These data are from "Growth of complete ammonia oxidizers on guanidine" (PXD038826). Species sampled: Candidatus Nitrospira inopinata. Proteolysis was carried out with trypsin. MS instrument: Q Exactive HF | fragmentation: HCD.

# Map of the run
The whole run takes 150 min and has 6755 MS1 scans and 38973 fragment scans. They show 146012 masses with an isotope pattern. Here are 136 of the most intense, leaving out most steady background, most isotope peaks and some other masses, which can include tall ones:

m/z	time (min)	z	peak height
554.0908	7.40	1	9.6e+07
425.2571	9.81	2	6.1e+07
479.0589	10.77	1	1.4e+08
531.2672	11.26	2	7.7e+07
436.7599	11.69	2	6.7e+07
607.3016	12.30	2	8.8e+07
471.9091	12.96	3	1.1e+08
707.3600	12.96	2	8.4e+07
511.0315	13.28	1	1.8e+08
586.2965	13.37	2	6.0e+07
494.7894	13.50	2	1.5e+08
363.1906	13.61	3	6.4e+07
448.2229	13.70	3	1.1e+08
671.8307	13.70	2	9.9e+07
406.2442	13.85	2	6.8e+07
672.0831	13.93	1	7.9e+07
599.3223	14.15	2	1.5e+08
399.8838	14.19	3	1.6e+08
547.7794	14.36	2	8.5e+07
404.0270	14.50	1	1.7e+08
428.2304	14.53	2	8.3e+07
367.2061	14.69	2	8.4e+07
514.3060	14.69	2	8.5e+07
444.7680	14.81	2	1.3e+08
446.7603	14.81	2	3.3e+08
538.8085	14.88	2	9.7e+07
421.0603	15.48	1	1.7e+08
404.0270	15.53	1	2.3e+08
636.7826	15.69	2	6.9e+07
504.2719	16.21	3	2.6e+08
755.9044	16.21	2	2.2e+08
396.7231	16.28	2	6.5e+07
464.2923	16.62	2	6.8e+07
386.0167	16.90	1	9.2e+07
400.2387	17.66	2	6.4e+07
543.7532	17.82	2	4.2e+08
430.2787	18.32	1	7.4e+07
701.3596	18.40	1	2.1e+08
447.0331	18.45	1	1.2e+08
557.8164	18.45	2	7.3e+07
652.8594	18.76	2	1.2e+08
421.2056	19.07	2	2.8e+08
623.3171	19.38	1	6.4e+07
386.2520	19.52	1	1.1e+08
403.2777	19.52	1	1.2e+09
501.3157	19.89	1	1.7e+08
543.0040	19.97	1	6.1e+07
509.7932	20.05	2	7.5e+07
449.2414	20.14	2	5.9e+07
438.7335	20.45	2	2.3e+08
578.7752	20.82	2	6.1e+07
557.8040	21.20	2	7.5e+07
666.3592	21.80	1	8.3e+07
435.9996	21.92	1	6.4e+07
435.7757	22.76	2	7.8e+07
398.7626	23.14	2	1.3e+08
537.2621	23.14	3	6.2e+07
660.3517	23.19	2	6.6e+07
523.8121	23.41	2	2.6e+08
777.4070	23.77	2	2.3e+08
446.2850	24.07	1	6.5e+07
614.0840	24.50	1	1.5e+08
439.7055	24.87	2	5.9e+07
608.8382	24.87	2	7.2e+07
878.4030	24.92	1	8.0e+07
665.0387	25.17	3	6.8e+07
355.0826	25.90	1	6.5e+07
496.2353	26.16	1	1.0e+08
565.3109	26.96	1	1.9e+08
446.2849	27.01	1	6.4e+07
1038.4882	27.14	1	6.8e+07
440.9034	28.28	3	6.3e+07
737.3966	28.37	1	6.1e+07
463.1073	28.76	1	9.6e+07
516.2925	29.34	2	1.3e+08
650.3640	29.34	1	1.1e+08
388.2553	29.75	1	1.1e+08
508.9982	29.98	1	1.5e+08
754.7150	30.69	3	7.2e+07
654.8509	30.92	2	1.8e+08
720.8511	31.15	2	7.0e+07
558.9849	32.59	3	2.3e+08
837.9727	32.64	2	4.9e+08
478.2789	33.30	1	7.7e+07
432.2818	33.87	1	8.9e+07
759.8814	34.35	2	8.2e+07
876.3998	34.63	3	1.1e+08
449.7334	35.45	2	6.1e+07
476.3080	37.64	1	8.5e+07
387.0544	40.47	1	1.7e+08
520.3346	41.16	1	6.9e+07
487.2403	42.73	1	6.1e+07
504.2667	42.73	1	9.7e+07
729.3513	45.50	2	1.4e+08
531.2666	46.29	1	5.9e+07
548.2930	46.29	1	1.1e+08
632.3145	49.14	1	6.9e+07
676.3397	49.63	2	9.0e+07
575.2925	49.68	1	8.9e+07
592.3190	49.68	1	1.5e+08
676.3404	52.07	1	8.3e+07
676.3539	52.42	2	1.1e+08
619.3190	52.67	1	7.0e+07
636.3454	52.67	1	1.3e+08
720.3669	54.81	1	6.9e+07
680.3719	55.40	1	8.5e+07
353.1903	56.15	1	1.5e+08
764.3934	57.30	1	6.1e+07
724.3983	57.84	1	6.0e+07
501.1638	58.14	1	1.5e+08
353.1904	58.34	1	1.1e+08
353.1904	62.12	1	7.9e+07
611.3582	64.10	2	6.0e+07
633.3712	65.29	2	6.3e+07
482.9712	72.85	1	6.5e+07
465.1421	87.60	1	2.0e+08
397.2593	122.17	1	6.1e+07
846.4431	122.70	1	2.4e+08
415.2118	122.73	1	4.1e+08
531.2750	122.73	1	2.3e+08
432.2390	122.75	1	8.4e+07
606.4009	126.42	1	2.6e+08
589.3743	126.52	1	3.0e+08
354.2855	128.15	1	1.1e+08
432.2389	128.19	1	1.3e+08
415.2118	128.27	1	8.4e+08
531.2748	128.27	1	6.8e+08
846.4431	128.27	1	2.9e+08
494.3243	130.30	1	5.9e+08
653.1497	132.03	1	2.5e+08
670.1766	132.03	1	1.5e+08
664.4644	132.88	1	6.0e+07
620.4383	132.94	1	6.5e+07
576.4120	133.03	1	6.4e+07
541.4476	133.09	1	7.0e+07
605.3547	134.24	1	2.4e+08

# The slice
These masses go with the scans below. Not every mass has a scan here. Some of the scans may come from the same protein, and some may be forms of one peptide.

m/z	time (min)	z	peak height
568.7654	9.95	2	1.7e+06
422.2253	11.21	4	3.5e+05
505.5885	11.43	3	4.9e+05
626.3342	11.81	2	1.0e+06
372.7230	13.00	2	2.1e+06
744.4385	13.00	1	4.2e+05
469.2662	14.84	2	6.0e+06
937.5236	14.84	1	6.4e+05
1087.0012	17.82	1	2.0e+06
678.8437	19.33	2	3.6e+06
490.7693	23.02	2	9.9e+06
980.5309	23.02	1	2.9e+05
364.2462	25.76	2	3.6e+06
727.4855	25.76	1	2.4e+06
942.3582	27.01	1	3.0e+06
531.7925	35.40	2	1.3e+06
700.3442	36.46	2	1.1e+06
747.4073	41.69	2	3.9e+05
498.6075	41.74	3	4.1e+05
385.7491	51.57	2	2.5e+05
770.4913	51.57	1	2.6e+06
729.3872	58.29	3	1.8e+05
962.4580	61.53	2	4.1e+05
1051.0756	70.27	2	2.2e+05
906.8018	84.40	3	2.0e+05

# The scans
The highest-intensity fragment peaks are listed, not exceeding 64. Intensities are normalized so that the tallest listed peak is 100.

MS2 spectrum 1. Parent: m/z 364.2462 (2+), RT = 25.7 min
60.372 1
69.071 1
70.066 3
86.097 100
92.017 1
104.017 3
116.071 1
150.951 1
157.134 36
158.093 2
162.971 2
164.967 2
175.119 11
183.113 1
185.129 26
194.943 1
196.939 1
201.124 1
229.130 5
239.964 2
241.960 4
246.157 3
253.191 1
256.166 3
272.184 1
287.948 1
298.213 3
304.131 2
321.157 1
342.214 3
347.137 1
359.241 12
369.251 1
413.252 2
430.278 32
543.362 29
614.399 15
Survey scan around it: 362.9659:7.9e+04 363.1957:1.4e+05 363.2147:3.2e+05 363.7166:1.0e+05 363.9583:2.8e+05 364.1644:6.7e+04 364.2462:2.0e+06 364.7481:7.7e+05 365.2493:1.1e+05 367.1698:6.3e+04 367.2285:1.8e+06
Proposed sequence: LAIALAR
How sure: firm, 99%
Source protein: Inosine-5'-monophosphate dehydrogenase (guaB, A0A0S4KYN7, Candidatus Nitrospira)
Peaks accounted for: 86.097 is imm(L/I), 157.134 is a2, 158.093 is y1-NH3, 175.119 is y1, 185.129 is b2, 229.130 is y2-NH3, 246.157 is y2, 256.166 is internal-AIA, 272.184 is y5^2, 298.213 is b3, 342.214 is y3-NH3, 359.241 is y3, 369.251 is b4, 413.252 is y4-NH3, 430.278 is y4, 543.362 is y5, 614.399 is y6

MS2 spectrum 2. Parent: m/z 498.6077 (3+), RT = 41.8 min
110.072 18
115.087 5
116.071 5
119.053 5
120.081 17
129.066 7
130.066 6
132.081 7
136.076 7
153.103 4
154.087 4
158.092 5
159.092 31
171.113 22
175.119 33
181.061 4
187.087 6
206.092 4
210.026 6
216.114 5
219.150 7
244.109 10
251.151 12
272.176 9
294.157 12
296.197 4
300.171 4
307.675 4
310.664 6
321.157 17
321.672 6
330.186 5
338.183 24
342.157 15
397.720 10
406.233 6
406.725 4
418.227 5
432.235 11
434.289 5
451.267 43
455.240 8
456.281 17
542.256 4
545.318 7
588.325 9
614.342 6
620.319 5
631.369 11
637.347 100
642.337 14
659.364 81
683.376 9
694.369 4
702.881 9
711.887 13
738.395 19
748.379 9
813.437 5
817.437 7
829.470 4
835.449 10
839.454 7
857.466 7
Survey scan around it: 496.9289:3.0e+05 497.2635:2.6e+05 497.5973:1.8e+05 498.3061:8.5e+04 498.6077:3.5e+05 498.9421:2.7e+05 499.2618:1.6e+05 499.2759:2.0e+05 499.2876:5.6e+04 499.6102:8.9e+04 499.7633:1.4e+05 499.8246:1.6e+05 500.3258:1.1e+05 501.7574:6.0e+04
Proposed sequence: AGFRLNPTWIYR
How sure: firm, 99%
Source protein: Cytochrome c domain-containing protein (NITINOP_1599, A0A0S4KTV6, Candidatus Nitrospira)
Peaks accounted for: 120.081 is imm(F), 129.066 is b2, 136.076 is imm(Y), 158.092 is y1-NH3, 159.092 is imm(W), 175.119 is y1, 272.176 is internal-WI-CO, 300.171 is internal-WI, 310.664 is y4-NH3^2, 321.157 is y2-NH3, 321.672 is b6-NH3^2, 330.186 is b6^2, 338.183 is y2, 418.227 is y6^2, 432.235 is b4, 451.267 is y3, 545.318 is b5, 620.319 is y4-NH3, 631.369 is a6, 637.347 is y4, 642.337 is b6-NH3, 659.364 is b6, 683.376 is y10^2, 702.881 is y11-H2O^2, 711.887 is y11^2, 738.395 is y5, 817.437 is y6-H2O, 829.470 is a8, 835.449 is y6, 839.454 is b8-H2O, 857.466 is b8

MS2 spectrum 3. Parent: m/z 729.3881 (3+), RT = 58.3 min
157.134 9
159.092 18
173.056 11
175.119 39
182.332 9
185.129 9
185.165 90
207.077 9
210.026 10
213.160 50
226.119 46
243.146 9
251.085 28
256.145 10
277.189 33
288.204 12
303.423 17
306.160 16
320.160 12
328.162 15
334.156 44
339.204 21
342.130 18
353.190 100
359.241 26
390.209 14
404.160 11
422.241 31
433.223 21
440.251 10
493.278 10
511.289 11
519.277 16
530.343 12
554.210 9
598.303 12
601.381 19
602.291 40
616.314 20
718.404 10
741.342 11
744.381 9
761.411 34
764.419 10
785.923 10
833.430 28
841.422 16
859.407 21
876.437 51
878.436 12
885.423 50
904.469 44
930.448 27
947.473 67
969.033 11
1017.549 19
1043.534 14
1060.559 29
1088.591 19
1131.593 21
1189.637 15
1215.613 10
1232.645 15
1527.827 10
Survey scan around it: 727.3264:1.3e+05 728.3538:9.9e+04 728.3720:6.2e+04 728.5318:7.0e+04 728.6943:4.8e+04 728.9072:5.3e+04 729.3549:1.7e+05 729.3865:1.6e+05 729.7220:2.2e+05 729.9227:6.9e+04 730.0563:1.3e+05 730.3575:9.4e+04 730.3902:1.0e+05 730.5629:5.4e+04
Proposed sequence: IVSGAGMPQLTAIADC[+57.0215]AK[+43.0058]ALR
How sure: good, 90%
Source protein: Inosine-5'-monophosphate dehydrogenase (guaB, A0A0S4KYN7, Candidatus Nitrospira)
Peaks accounted for: 157.134 is internal-AI-CO, 175.119 is y1, 185.129 is internal-AI, 185.165 is a2, 213.160 is b2, 226.119 is internal-PQ, 243.146 is internal-AK[+43.0058], 288.204 is y2, 339.204 is b4-H2O, 359.241 is y3, 440.251 is internal-PQLT, 511.289 is internal-PQLTA, 530.343 is y4, 598.303 is b7-H2O, 601.381 is y5, 616.314 is b7, 744.381 is y6-NH3, 761.411 is y6, 785.923 is y14^2, 841.422 is b9, 859.407 is y7-NH3, 876.437 is y7, 930.448 is y8-NH3, 947.473 is y8, 1043.534 is y9-NH3, 1060.559 is y9, 1131.593 is y10, 1215.613 is y11-NH3, 1232.645 is y11

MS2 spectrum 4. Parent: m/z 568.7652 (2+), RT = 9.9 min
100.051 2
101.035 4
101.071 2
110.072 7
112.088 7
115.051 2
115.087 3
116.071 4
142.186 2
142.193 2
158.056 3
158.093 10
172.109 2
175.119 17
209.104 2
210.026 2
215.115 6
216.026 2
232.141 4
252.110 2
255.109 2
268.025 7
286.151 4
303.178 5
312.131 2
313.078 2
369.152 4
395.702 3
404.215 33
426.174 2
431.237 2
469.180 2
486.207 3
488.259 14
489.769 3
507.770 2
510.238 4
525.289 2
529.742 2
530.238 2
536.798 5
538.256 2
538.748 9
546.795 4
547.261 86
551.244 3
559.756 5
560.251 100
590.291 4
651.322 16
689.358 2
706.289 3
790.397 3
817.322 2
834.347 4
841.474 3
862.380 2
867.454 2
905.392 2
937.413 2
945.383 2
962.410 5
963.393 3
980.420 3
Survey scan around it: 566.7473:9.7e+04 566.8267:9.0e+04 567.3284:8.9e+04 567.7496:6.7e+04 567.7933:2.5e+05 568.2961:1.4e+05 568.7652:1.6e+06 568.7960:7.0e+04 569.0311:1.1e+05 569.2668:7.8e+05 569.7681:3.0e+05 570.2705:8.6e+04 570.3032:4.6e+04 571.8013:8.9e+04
Proposed sequence: [+43.0058]-GGGDRYGQAGR
How sure: good, 85%
Source protein: Inosine-5'-monophosphate dehydrogenase (guaB, A0A0S4KYN7, Candidatus Nitrospira)
Peaks accounted for: 101.035 is b1, 101.071 is imm(Q), 112.088 is imm(R-NH3), 115.051 is internal-GG, 158.056 is b2, 158.093 is y1-NH3, 175.119 is y1, 215.115 is y2-NH3, 232.141 is y2, 286.151 is y3-NH3, 303.178 is y3, 395.702 is y7-NH3^2, 404.215 is y7^2, 431.237 is y4, 469.180 is b5-NH3, 486.207 is b5, 488.259 is y5, 510.238 is y10-NH3^2, 559.756 is p-H2O^2, 560.251 is p-NH3^2, 651.322 is y6, 706.289 is b7, 790.397 is y7-NH3, 817.322 is b8-NH3, 834.347 is b8, 905.392 is b9, 945.383 is b10-NH3, 962.410 is b10

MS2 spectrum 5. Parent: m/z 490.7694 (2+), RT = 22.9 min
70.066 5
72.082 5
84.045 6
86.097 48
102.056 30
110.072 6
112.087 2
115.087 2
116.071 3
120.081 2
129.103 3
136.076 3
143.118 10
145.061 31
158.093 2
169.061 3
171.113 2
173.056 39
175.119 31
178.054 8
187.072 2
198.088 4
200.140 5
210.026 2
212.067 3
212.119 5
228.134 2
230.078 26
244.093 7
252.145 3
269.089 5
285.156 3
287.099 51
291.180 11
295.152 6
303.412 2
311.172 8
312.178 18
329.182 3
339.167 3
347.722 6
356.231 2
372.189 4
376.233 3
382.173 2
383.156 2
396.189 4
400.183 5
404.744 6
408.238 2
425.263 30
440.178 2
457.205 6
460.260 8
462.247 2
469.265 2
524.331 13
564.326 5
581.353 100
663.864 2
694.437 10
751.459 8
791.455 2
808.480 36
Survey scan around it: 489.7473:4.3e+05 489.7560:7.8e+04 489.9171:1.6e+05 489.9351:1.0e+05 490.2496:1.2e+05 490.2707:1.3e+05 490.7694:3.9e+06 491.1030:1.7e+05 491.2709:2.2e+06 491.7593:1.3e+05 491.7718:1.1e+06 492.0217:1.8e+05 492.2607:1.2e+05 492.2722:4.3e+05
Proposed sequence: [+43.0058]-EGGIGVIHR
How sure: good, 90%
Source protein: Inosine-5'-monophosphate dehydrogenase (guaB, A0A0S4KYN7, Candidatus Nitrospira)
Peaks accounted for: 72.082 is imm(V), 84.045 is imm(E-H2O), 86.097 is imm(L/I), 102.056 is imm(E), 110.072 is imm(H), 112.087 is imm(R-NH3), 143.118 is internal-GI-CO, 145.061 is a1, 158.093 is y1-NH3, 171.113 is internal-GI, 173.056 is b1, 175.119 is y1, 212.067 is b2-H2O, 228.134 is internal-GGI, 230.078 is b2, 269.089 is b3-H2O, 285.156 is internal-GGIG, 287.099 is b3, 291.180 is y5^2, 295.152 is y2-NH3, 312.178 is y2, 347.722 is y6^2, 372.189 is a4, 376.233 is y7^2, 382.173 is b4-H2O, 400.183 is b4, 404.744 is y8^2, 408.238 is y3-NH3, 425.263 is y3, 457.205 is b5, 524.331 is y4, 564.326 is y5-NH3, 581.353 is y5, 694.437 is y6, 751.459 is y7, 791.455 is y8-NH3, 808.480 is y8

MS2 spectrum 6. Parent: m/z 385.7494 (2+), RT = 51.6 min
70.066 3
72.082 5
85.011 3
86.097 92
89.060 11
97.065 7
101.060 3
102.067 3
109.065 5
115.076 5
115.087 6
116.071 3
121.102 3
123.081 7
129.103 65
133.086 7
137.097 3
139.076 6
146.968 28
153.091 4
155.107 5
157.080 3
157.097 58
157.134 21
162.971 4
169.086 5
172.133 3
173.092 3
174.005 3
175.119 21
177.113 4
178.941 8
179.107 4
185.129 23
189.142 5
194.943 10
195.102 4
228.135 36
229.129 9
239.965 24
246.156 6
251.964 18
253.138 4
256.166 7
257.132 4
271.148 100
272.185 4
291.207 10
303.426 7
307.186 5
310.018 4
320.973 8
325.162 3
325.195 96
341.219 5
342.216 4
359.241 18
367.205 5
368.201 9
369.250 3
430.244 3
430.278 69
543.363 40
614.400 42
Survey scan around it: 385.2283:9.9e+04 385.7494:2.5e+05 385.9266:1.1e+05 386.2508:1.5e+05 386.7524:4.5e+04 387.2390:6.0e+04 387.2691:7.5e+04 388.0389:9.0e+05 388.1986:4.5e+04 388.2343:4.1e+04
Relative to scan 1, this peptide measures about 43.01 Da heavier. The peaks in common include scan 1's y1, y2, y3, y4, y5, y5^2 and y6. Shifted by that mass: that scan's b2 to 228.135, b3 to 341.219.
Proposed sequence: [+43.0058]-LAIALAR
How sure: good, 90%
Source protein: Inosine-5'-monophosphate dehydrogenase (guaB, A0A0S4KYN7, Candidatus Nitrospira)
Peaks accounted for: 86.097 is imm(L/I), 129.103 is a1, 157.097 is b1, 157.134 is internal-AI-CO, 175.119 is y1, 185.129 is internal-AI, 228.135 is b2, 229.129 is y2-NH3, 246.156 is y2, 256.166 is internal-AIA, 272.185 is y5^2, 341.219 is b3, 342.216 is y3-NH3, 359.241 is y3, 369.250 is internal-AIAL, 430.278 is y4, 543.363 is y5, 614.400 is y6

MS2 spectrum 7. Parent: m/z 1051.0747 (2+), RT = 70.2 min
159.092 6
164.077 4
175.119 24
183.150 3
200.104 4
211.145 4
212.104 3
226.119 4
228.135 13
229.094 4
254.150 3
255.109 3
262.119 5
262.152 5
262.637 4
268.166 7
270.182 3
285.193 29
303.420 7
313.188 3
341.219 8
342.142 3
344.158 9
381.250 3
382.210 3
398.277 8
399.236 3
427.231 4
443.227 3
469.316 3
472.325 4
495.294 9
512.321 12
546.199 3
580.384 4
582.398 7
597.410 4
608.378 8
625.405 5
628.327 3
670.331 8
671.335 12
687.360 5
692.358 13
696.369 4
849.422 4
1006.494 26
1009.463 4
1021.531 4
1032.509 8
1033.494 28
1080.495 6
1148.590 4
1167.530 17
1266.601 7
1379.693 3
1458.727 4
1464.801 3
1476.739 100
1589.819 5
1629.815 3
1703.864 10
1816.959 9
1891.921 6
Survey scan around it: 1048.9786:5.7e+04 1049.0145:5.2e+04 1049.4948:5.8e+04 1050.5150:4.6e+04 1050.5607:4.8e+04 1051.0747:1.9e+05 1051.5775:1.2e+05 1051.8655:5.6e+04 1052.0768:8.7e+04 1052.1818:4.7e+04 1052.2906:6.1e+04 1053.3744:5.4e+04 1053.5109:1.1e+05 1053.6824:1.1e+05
Proposed sequence: IK[+43.0058]INIPLVSAAMDTVTESR
How sure: tentative, 55%
Alternatives: [+43.0058]-IKINIPLVSAAMDTVTESR - speculative, 35%
The doubt is over which residue is modified.
Source protein: Inosine-5'-monophosphate dehydrogenase (guaB, A0A0S4KYN7, Candidatus Nitrospira)
Peaks accounted for, assuming the first: 175.119 is y1, 183.150 is internal-IP-CO, 211.145 is internal-IP, 228.135 is internal-IN, 262.152 is y2, 268.166 is b2-NH3, 285.193 is b2, 341.219 is internal-INI, 381.250 is b3-NH3, 398.277 is b3, 399.236 is internal-K[+43.0058]IN, 495.294 is b4-NH3, 512.321 is b4, 597.410 is a5, 608.378 is b5-NH3, 625.405 is b5, 692.358 is y6, 1009.463 is y9, 1080.495 is y10, 1167.530 is y11, 1266.601 is y12, 1379.693 is y13, 1458.727 is y14-H2O, 1476.739 is y14, 1589.819 is y15, 1703.864 is y16, 1816.959 is y17

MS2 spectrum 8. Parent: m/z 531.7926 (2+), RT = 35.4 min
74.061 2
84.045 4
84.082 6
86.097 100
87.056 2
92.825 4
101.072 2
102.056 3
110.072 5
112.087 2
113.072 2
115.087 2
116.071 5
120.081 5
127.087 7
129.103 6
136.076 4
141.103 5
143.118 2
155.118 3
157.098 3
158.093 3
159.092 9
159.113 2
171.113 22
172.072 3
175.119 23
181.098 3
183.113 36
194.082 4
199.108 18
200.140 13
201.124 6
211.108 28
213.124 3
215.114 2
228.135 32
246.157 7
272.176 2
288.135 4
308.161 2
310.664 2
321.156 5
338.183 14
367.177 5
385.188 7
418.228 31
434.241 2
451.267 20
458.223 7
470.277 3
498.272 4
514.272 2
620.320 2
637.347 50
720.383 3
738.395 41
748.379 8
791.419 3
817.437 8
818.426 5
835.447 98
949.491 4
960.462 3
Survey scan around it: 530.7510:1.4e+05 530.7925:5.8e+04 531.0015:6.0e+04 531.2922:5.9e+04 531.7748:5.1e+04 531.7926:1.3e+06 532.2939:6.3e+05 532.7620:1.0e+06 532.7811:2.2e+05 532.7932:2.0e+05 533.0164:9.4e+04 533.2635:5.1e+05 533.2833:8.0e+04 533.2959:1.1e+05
Relative to scan 2, this peptide measures about 431.23 Da lighter. Recurring here: that scan's y1, y2, y3, y4, y5, y6 and y6^2. Moved by the same mass: scan 2's b6 to 228.135 (b2 here).
Proposed sequence: LNPTWIYR
How sure: firm, 99%
Source protein: Cytochrome c domain-containing protein (NITINOP_1599, A0A0S4KTV6, Candidatus Nitrospira)
Peaks accounted for: 74.061 is imm(T), 86.097 is imm(L/I), 87.056 is imm(N), 112.087 is imm(R-NH3), 136.076 is imm(Y), 158.093 is y1-NH3, 159.092 is imm(W), 171.113 is internal-PT-CO, 175.119 is y1, 181.098 is internal-PT-H2O, 199.108 is internal-PT, 200.140 is a2, 211.108 is b2-NH3, 228.135 is b2, 288.135 is internal-TW, 308.161 is b3-NH3, 310.664 is y4-NH3^2, 321.156 is y2-NH3, 338.183 is y2, 367.177 is internal-PTW-H2O, 385.188 is internal-PTW, 418.228 is y6^2, 434.241 is y3-NH3, 451.267 is y3, 498.272 is internal-PTWI, 620.320 is y4-NH3, 637.347 is y4, 720.383 is y5-H2O, 738.395 is y5, 817.437 is y6-H2O, 818.426 is y6-NH3, 835.447 is y6, 949.491 is y7

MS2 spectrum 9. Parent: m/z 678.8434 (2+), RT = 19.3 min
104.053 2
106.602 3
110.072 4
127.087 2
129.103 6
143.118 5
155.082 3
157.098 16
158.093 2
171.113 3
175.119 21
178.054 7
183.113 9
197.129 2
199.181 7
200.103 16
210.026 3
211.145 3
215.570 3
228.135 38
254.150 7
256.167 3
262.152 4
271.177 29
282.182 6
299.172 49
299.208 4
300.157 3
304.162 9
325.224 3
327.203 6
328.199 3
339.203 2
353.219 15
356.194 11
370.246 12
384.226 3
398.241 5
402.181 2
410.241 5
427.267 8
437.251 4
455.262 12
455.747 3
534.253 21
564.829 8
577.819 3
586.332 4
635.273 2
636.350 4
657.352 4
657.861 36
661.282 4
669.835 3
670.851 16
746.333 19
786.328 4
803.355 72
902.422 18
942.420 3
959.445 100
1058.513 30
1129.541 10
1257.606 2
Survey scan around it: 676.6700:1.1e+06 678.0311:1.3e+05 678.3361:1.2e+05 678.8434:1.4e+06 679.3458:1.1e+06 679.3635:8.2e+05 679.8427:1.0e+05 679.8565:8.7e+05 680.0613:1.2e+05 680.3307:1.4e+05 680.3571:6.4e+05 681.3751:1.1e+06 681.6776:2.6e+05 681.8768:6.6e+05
Proposed sequence: VGAAVGVGPDTEER
How sure: firm, 99%
Source protein: Inosine-5'-monophosphate dehydrogenase (guaB, A0A0S4KYN7, Candidatus Nitrospira)
Peaks accounted for: 127.087 is internal-GP-CO, 129.103 is a2, 143.118 is internal-AV-CO, 155.082 is internal-GP, 157.098 is b2, 158.093 is y1-NH3, 171.113 is internal-AV, 175.119 is y1, 200.103 is internal-GAA, 228.135 is b3, 254.150 is internal-VGP, 256.167 is internal-VGV, 271.177 is a4, 299.172 is b4, 304.162 is y2, 327.203 is internal-AVGV, 370.246 is a5, 398.241 is b5, 402.181 is y7^2, 427.267 is a6, 437.251 is b6-H2O, 455.262 is b6, 534.253 is y4, 669.835 is p-H2O^2, 746.333 is y6, 786.328 is y7-NH3, 803.355 is y7, 902.422 is y8, 942.420 is y9-NH3, 959.445 is y9, 1058.513 is y10, 1129.541 is y11, 1257.606 is y13

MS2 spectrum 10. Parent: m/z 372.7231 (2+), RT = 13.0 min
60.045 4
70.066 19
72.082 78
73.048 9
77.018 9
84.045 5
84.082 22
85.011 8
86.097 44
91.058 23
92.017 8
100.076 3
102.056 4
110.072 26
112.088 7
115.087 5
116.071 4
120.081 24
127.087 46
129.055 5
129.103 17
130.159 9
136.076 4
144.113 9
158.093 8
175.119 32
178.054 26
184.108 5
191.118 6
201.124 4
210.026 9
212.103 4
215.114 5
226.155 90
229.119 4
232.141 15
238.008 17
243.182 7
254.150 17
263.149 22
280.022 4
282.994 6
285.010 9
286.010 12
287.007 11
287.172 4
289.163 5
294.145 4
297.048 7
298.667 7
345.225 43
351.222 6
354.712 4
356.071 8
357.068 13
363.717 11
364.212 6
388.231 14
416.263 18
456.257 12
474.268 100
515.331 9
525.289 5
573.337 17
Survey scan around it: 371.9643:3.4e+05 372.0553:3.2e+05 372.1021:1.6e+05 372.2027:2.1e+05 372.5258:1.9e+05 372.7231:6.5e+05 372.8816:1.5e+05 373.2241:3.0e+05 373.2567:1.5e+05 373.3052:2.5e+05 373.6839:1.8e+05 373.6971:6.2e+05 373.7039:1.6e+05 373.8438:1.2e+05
Proposed sequence: QTVAGLR
How sure: good, 90%
Source protein: Inosine-5'-monophosphate dehydrogenase (guaB, A0A0S4KYN7, Candidatus Nitrospira)
Peaks accounted for: 72.082 is imm(V), 84.045 is imm(Q-NH3), 86.097 is imm(L/I), 112.088 is imm(R-NH3), 158.093 is y1-NH3, 175.119 is y1, 212.103 is b2-H2O, 345.225 is y3, 363.717 is p-H2O^2, 364.212 is p-NH3^2, 416.263 is y4, 515.331 is y5

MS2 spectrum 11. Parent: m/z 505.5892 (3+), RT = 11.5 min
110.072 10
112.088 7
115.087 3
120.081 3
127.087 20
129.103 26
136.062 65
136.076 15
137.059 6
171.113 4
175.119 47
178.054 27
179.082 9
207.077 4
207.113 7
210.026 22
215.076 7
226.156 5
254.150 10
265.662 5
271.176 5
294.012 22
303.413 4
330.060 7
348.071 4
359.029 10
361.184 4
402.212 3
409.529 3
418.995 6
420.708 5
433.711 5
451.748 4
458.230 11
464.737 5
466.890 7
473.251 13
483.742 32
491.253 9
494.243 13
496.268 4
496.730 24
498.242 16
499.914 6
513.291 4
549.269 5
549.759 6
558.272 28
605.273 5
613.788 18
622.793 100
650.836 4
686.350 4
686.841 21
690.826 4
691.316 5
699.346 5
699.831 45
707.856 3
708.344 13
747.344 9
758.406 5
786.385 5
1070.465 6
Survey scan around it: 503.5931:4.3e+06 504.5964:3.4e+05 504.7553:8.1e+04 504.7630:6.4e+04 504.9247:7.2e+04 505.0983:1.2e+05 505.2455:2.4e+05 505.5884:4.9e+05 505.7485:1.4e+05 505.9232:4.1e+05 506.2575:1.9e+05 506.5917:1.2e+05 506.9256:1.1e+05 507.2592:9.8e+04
Proposed sequence: VK[+43.0058]EQFARDHADR
How sure: fair, 80%
Alternatives: [+43.0058]-VKEQFARDHADR - speculative, 10%
The doubt is over which residue is modified.
Source protein: Phosphoheptose isomerase (gmhA, A0A0S4KT32, Candidatus Nitrospira)
Peaks accounted for, assuming the first: 110.072 is imm(H), 112.088 is imm(R-NH3), 120.081 is imm(F), 127.087 is b2-H2O^2, 175.119 is y1, 254.150 is b2-NH3, 271.176 is b2, 361.184 is y3, 420.708 is y7^2, 451.748 is b7^2, 494.243 is y8^2, 498.242 is y4, 499.914 is p-NH3^3, 549.269 is y9-H2O^2, 549.759 is y9-NH3^2, 558.272 is y9^2, 613.788 is y10-H2O^2, 622.793 is y10^2, 699.831 is y11-NH3^2, 708.344 is y11^2

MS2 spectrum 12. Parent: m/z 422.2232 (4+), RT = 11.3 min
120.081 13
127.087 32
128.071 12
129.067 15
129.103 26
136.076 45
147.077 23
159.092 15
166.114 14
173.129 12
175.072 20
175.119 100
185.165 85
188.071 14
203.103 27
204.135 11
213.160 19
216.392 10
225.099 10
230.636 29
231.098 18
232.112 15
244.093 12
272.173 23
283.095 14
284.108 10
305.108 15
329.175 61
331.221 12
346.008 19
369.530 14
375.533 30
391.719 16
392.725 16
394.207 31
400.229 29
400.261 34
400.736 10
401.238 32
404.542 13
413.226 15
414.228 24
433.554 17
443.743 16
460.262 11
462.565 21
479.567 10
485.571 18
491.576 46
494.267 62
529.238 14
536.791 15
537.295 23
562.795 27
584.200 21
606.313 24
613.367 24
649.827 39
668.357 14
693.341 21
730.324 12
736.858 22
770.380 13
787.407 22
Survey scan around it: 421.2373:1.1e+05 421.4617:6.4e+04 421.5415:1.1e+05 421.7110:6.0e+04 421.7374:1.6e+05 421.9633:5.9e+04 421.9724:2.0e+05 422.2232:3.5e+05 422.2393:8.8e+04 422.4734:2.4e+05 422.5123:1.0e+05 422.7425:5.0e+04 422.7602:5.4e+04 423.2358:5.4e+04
Proposed sequence: LVSSSSHTVPTEERR via the M+1 peak
How sure: firm, 99%
Source protein: ABC transporter, ATP-binding component, Fe3+ transport system (fbpC, A0A0S4KQY5, Candidatus Nitrospira)
Peaks accounted for: 147.077 is internal-SS-CO, 166.114 is y2^2, 175.072 is internal-SS, 175.119 is y1, 185.165 is a2, 203.103 is internal-TE-CO, 213.160 is b2, 225.099 is internal-SH, 230.636 is y3^2, 231.098 is internal-TE, 331.221 is y2, 375.533 is y9^3, 394.207 is y6^2, 404.542 is y10^3, 433.554 is y11^3, 443.743 is y7^2, 460.262 is y3, 462.565 is y12^3, 491.576 is y13^3, 494.267 is y8^2, 562.795 is y9^2, 606.313 is y10^2, 649.827 is y11^2, 693.341 is y12^2, 736.858 is y13^2, 770.380 is y6-NH3, 787.407 is y6

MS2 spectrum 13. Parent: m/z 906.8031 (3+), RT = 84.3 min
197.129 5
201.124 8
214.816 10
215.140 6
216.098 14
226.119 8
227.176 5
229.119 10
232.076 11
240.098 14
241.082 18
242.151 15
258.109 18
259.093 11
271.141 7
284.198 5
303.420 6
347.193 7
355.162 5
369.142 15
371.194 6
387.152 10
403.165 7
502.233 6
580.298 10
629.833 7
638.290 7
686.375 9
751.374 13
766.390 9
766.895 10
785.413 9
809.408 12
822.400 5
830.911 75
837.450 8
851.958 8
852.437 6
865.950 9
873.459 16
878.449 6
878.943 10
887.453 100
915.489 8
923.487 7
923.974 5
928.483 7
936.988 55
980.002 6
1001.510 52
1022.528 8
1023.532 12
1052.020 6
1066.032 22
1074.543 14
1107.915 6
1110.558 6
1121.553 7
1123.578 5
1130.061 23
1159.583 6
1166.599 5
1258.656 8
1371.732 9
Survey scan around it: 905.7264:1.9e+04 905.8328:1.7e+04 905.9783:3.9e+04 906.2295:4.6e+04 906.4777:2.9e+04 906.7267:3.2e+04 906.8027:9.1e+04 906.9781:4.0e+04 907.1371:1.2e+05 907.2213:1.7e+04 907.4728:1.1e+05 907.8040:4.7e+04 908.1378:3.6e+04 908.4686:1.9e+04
Proposed sequence: no reliable match

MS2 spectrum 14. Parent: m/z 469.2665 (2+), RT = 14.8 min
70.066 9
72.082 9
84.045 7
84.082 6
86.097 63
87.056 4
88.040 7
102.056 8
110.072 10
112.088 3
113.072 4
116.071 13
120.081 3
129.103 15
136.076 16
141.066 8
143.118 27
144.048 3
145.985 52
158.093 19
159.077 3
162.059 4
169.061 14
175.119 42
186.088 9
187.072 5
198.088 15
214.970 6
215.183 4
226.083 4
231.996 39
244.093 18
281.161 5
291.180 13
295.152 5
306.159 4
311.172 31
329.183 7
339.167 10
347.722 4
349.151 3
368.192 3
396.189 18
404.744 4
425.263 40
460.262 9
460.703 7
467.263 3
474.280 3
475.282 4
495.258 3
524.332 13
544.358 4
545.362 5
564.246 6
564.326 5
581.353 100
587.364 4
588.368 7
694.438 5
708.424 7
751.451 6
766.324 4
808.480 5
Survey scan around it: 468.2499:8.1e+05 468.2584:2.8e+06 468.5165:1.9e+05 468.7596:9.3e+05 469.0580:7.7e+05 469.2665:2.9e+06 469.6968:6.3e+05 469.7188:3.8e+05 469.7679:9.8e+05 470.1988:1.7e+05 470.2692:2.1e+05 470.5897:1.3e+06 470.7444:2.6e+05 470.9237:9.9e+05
Relative to scan 5, this peptide measures about 43.01 Da lighter. Shared peaks include that scan's y3, y4, y5, y5^2, y6, y6^2, y8 and y8^2. Shifted by that mass: that scan's b2 to 187.072, b3 to 244.093.
Proposed sequence: EGGIGVIHR
How sure: firm, 99%
Source protein: Inosine-5'-monophosphate dehydrogenase (guaB, A0A0S4KYN7, Candidatus Nitrospira)
Peaks accounted for: 72.082 is imm(V), 84.045 is imm(E-H2O), 86.097 is imm(L/I), 102.056 is a1, 110.072 is imm(H), 112.088 is imm(R-NH3), 158.093 is y1-NH3, 159.077 is a2, 169.061 is b2-H2O, 175.119 is y1, 187.072 is b2, 226.083 is b3-H2O, 244.093 is b3, 291.180 is y5^2, 295.152 is y2-NH3, 339.167 is b4-H2O, 347.722 is y6^2, 396.189 is b5-H2O, 404.744 is y8^2, 425.263 is y3, 460.262 is p-H2O^2, 495.258 is b6-H2O, 524.332 is y4, 564.326 is y5-NH3, 581.353 is y5, 694.438 is y6, 808.480 is y8

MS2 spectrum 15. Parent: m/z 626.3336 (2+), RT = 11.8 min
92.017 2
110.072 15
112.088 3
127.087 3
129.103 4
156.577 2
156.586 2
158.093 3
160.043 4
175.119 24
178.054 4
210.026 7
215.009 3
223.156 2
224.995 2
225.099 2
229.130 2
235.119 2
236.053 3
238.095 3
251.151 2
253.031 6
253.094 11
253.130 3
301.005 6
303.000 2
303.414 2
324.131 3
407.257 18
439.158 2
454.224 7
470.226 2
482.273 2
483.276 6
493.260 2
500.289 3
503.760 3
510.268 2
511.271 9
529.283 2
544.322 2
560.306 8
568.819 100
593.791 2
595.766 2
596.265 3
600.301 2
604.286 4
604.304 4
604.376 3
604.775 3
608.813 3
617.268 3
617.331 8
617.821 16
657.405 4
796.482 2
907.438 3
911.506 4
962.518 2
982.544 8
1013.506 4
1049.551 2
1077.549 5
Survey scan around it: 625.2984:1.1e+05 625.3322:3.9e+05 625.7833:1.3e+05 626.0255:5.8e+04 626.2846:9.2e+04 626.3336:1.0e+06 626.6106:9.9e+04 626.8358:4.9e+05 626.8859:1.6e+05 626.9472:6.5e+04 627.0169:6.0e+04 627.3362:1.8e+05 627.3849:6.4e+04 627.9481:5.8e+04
Proposed sequence: DHADRIAQVAR
How sure: firm, 99%
Source protein: Phosphoheptose isomerase (gmhA, A0A0S4KT32, Candidatus Nitrospira)
Peaks accounted for: 110.072 is imm(H), 112.088 is imm(R-NH3), 158.093 is y1-NH3, 175.119 is y1, 225.099 is a2, 229.130 is y2-NH3, 253.094 is b2, 324.131 is b3, 407.257 is y7^2, 439.158 is b4, 454.224 is b8^2, 500.289 is y9^2, 503.760 is b9^2, 544.322 is y5, 560.306 is y10-NH3^2, 568.819 is y10^2, 617.331 is p-H2O^2, 617.821 is p-NH3^2, 657.405 is y6, 796.482 is y7-NH3, 907.438 is b8, 911.506 is y8-NH3, 982.544 is y9-NH3, 1049.551 is a10, 1077.549 is b10

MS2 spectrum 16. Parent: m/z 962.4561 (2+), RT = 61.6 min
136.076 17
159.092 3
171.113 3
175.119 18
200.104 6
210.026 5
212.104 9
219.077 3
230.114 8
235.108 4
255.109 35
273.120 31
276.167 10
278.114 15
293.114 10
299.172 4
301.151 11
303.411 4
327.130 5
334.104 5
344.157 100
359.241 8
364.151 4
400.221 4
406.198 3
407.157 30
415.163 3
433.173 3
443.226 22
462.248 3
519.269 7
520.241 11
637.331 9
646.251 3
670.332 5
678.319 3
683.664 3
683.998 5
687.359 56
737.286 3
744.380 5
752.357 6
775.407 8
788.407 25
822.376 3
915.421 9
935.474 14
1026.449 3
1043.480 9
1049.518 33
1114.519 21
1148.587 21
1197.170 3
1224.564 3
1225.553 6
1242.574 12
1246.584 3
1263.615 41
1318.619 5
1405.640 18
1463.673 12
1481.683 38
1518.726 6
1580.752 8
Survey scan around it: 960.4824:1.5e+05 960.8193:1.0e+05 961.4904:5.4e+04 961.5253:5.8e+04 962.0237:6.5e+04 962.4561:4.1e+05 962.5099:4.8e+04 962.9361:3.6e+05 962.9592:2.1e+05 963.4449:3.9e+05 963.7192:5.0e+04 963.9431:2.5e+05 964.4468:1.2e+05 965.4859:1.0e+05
Proposed sequence: no reliable match

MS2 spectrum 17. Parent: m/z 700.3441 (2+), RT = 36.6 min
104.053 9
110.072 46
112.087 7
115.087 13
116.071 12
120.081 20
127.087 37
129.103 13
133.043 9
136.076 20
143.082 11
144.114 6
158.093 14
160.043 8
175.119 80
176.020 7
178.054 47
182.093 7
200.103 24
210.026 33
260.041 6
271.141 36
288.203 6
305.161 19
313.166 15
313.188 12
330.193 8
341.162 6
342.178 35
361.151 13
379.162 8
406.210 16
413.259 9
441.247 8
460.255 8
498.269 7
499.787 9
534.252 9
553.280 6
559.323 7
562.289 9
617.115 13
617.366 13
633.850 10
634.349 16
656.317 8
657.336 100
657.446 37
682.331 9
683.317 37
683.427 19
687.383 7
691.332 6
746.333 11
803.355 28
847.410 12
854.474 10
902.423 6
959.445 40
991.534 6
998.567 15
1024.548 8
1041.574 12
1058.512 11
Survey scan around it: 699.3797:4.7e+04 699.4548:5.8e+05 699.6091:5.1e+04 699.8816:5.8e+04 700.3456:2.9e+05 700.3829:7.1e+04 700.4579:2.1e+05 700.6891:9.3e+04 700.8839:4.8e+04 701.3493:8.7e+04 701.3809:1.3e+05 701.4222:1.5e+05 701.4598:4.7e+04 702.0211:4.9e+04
Compared with scan 9, this peptide measures about 43.00 Da heavier. Shared peaks include that scan's y1, y4, y6, y7, y8, y9 and y10. Moved by the same mass: that scan's b2 to 200.103, b3 to 271.141, b4 to 342.178, b5 to 441.247, b6 to 498.269.
Proposed sequence: [+43.0058]-VGAAVGVGPDTEER
How sure: good, 90%
Source protein: Inosine-5'-monophosphate dehydrogenase (guaB, A0A0S4KYN7, Candidatus Nitrospira)
Peaks accounted for: 112.087 is imm(R-NH3), 115.087 is a1, 143.082 is b1, 158.093 is y1-NH3, 175.119 is y1, 182.093 is b2-H2O, 200.103 is b2, 271.141 is b3, 313.188 is internal-VGVG, 342.178 is b4, 441.247 is b5, 498.269 is b6, 534.252 is y4, 746.333 is y6, 803.355 is y7, 902.423 is y8, 959.445 is y9, 1058.512 is y10

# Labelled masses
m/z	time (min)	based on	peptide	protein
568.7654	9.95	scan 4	[+43.0058]-GGGDRYGQAGR	guaB
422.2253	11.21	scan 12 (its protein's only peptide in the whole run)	LVSSSSHTVPTEERR via the M+1 peak	fbpC (rests on one peptide)
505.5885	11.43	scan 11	VK[+43.0058]EQFARDHADR (site uncertain)	gmhA
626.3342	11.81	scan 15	DHADRIAQVAR	gmhA
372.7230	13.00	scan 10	QTVAGLR	guaB
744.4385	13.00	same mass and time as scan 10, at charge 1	QTVAGLR	guaB
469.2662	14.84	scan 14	EGGIGVIHR	guaB
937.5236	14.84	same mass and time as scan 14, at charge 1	EGGIGVIHR	guaB
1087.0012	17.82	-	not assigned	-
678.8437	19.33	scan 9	VGAAVGVGPDTEER	guaB
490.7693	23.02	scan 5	[+43.0058]-EGGIGVIHR	guaB
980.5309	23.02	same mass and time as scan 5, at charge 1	[+43.0058]-EGGIGVIHR	guaB
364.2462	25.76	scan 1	LAIALAR	guaB
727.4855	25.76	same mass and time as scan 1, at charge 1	LAIALAR	guaB
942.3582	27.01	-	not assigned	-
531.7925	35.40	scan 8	LNPTWIYR	Cytochrome c domain-containing protein (A0A0S4KTV6)
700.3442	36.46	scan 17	[+43.0058]-VGAAVGVGPDTEER	guaB
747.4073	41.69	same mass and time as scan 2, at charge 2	AGFRLNPTWIYR	Cytochrome c domain-containing protein (A0A0S4KTV6)
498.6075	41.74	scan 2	AGFRLNPTWIYR	Cytochrome c domain-containing protein (A0A0S4KTV6)
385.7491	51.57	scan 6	[+43.0058]-LAIALAR	guaB
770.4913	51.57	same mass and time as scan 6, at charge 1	[+43.0058]-LAIALAR	guaB
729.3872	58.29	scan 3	IVSGAGMPQLTAIADC[+57.0215]AK[+43.0058]ALR	guaB
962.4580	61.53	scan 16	not assigned	-
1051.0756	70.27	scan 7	IK[+43.0058]INIPLVSAAMDTVTESR (site uncertain)	guaB
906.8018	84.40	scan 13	not assigned	-

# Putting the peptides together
- Scans 1, 3, 4, 5, 6, 7, 9, 10, 14 and 17: 7 peptides of Inosine-5'-monophosphate dehydrogenase (guaB, A0A0S4KYN7, Candidatus Nitrospira). These scans cover residues 39-73, 219-232, 308-328, 396-406 and 461-467 of its 488 residues.
- Scans 2 and 8: 2 peptides of Cytochrome c domain-containing protein (NITINOP_1599, A0A0S4KTV6, Candidatus Nitrospira). These scans cover residues 280-291 of its 341 residues.
- Scans 11 and 15: 2 peptides of Phosphoheptose isomerase (gmhA, A0A0S4KT32, Candidatus Nitrospira). These scans cover residues 19-36 of its 195 residues.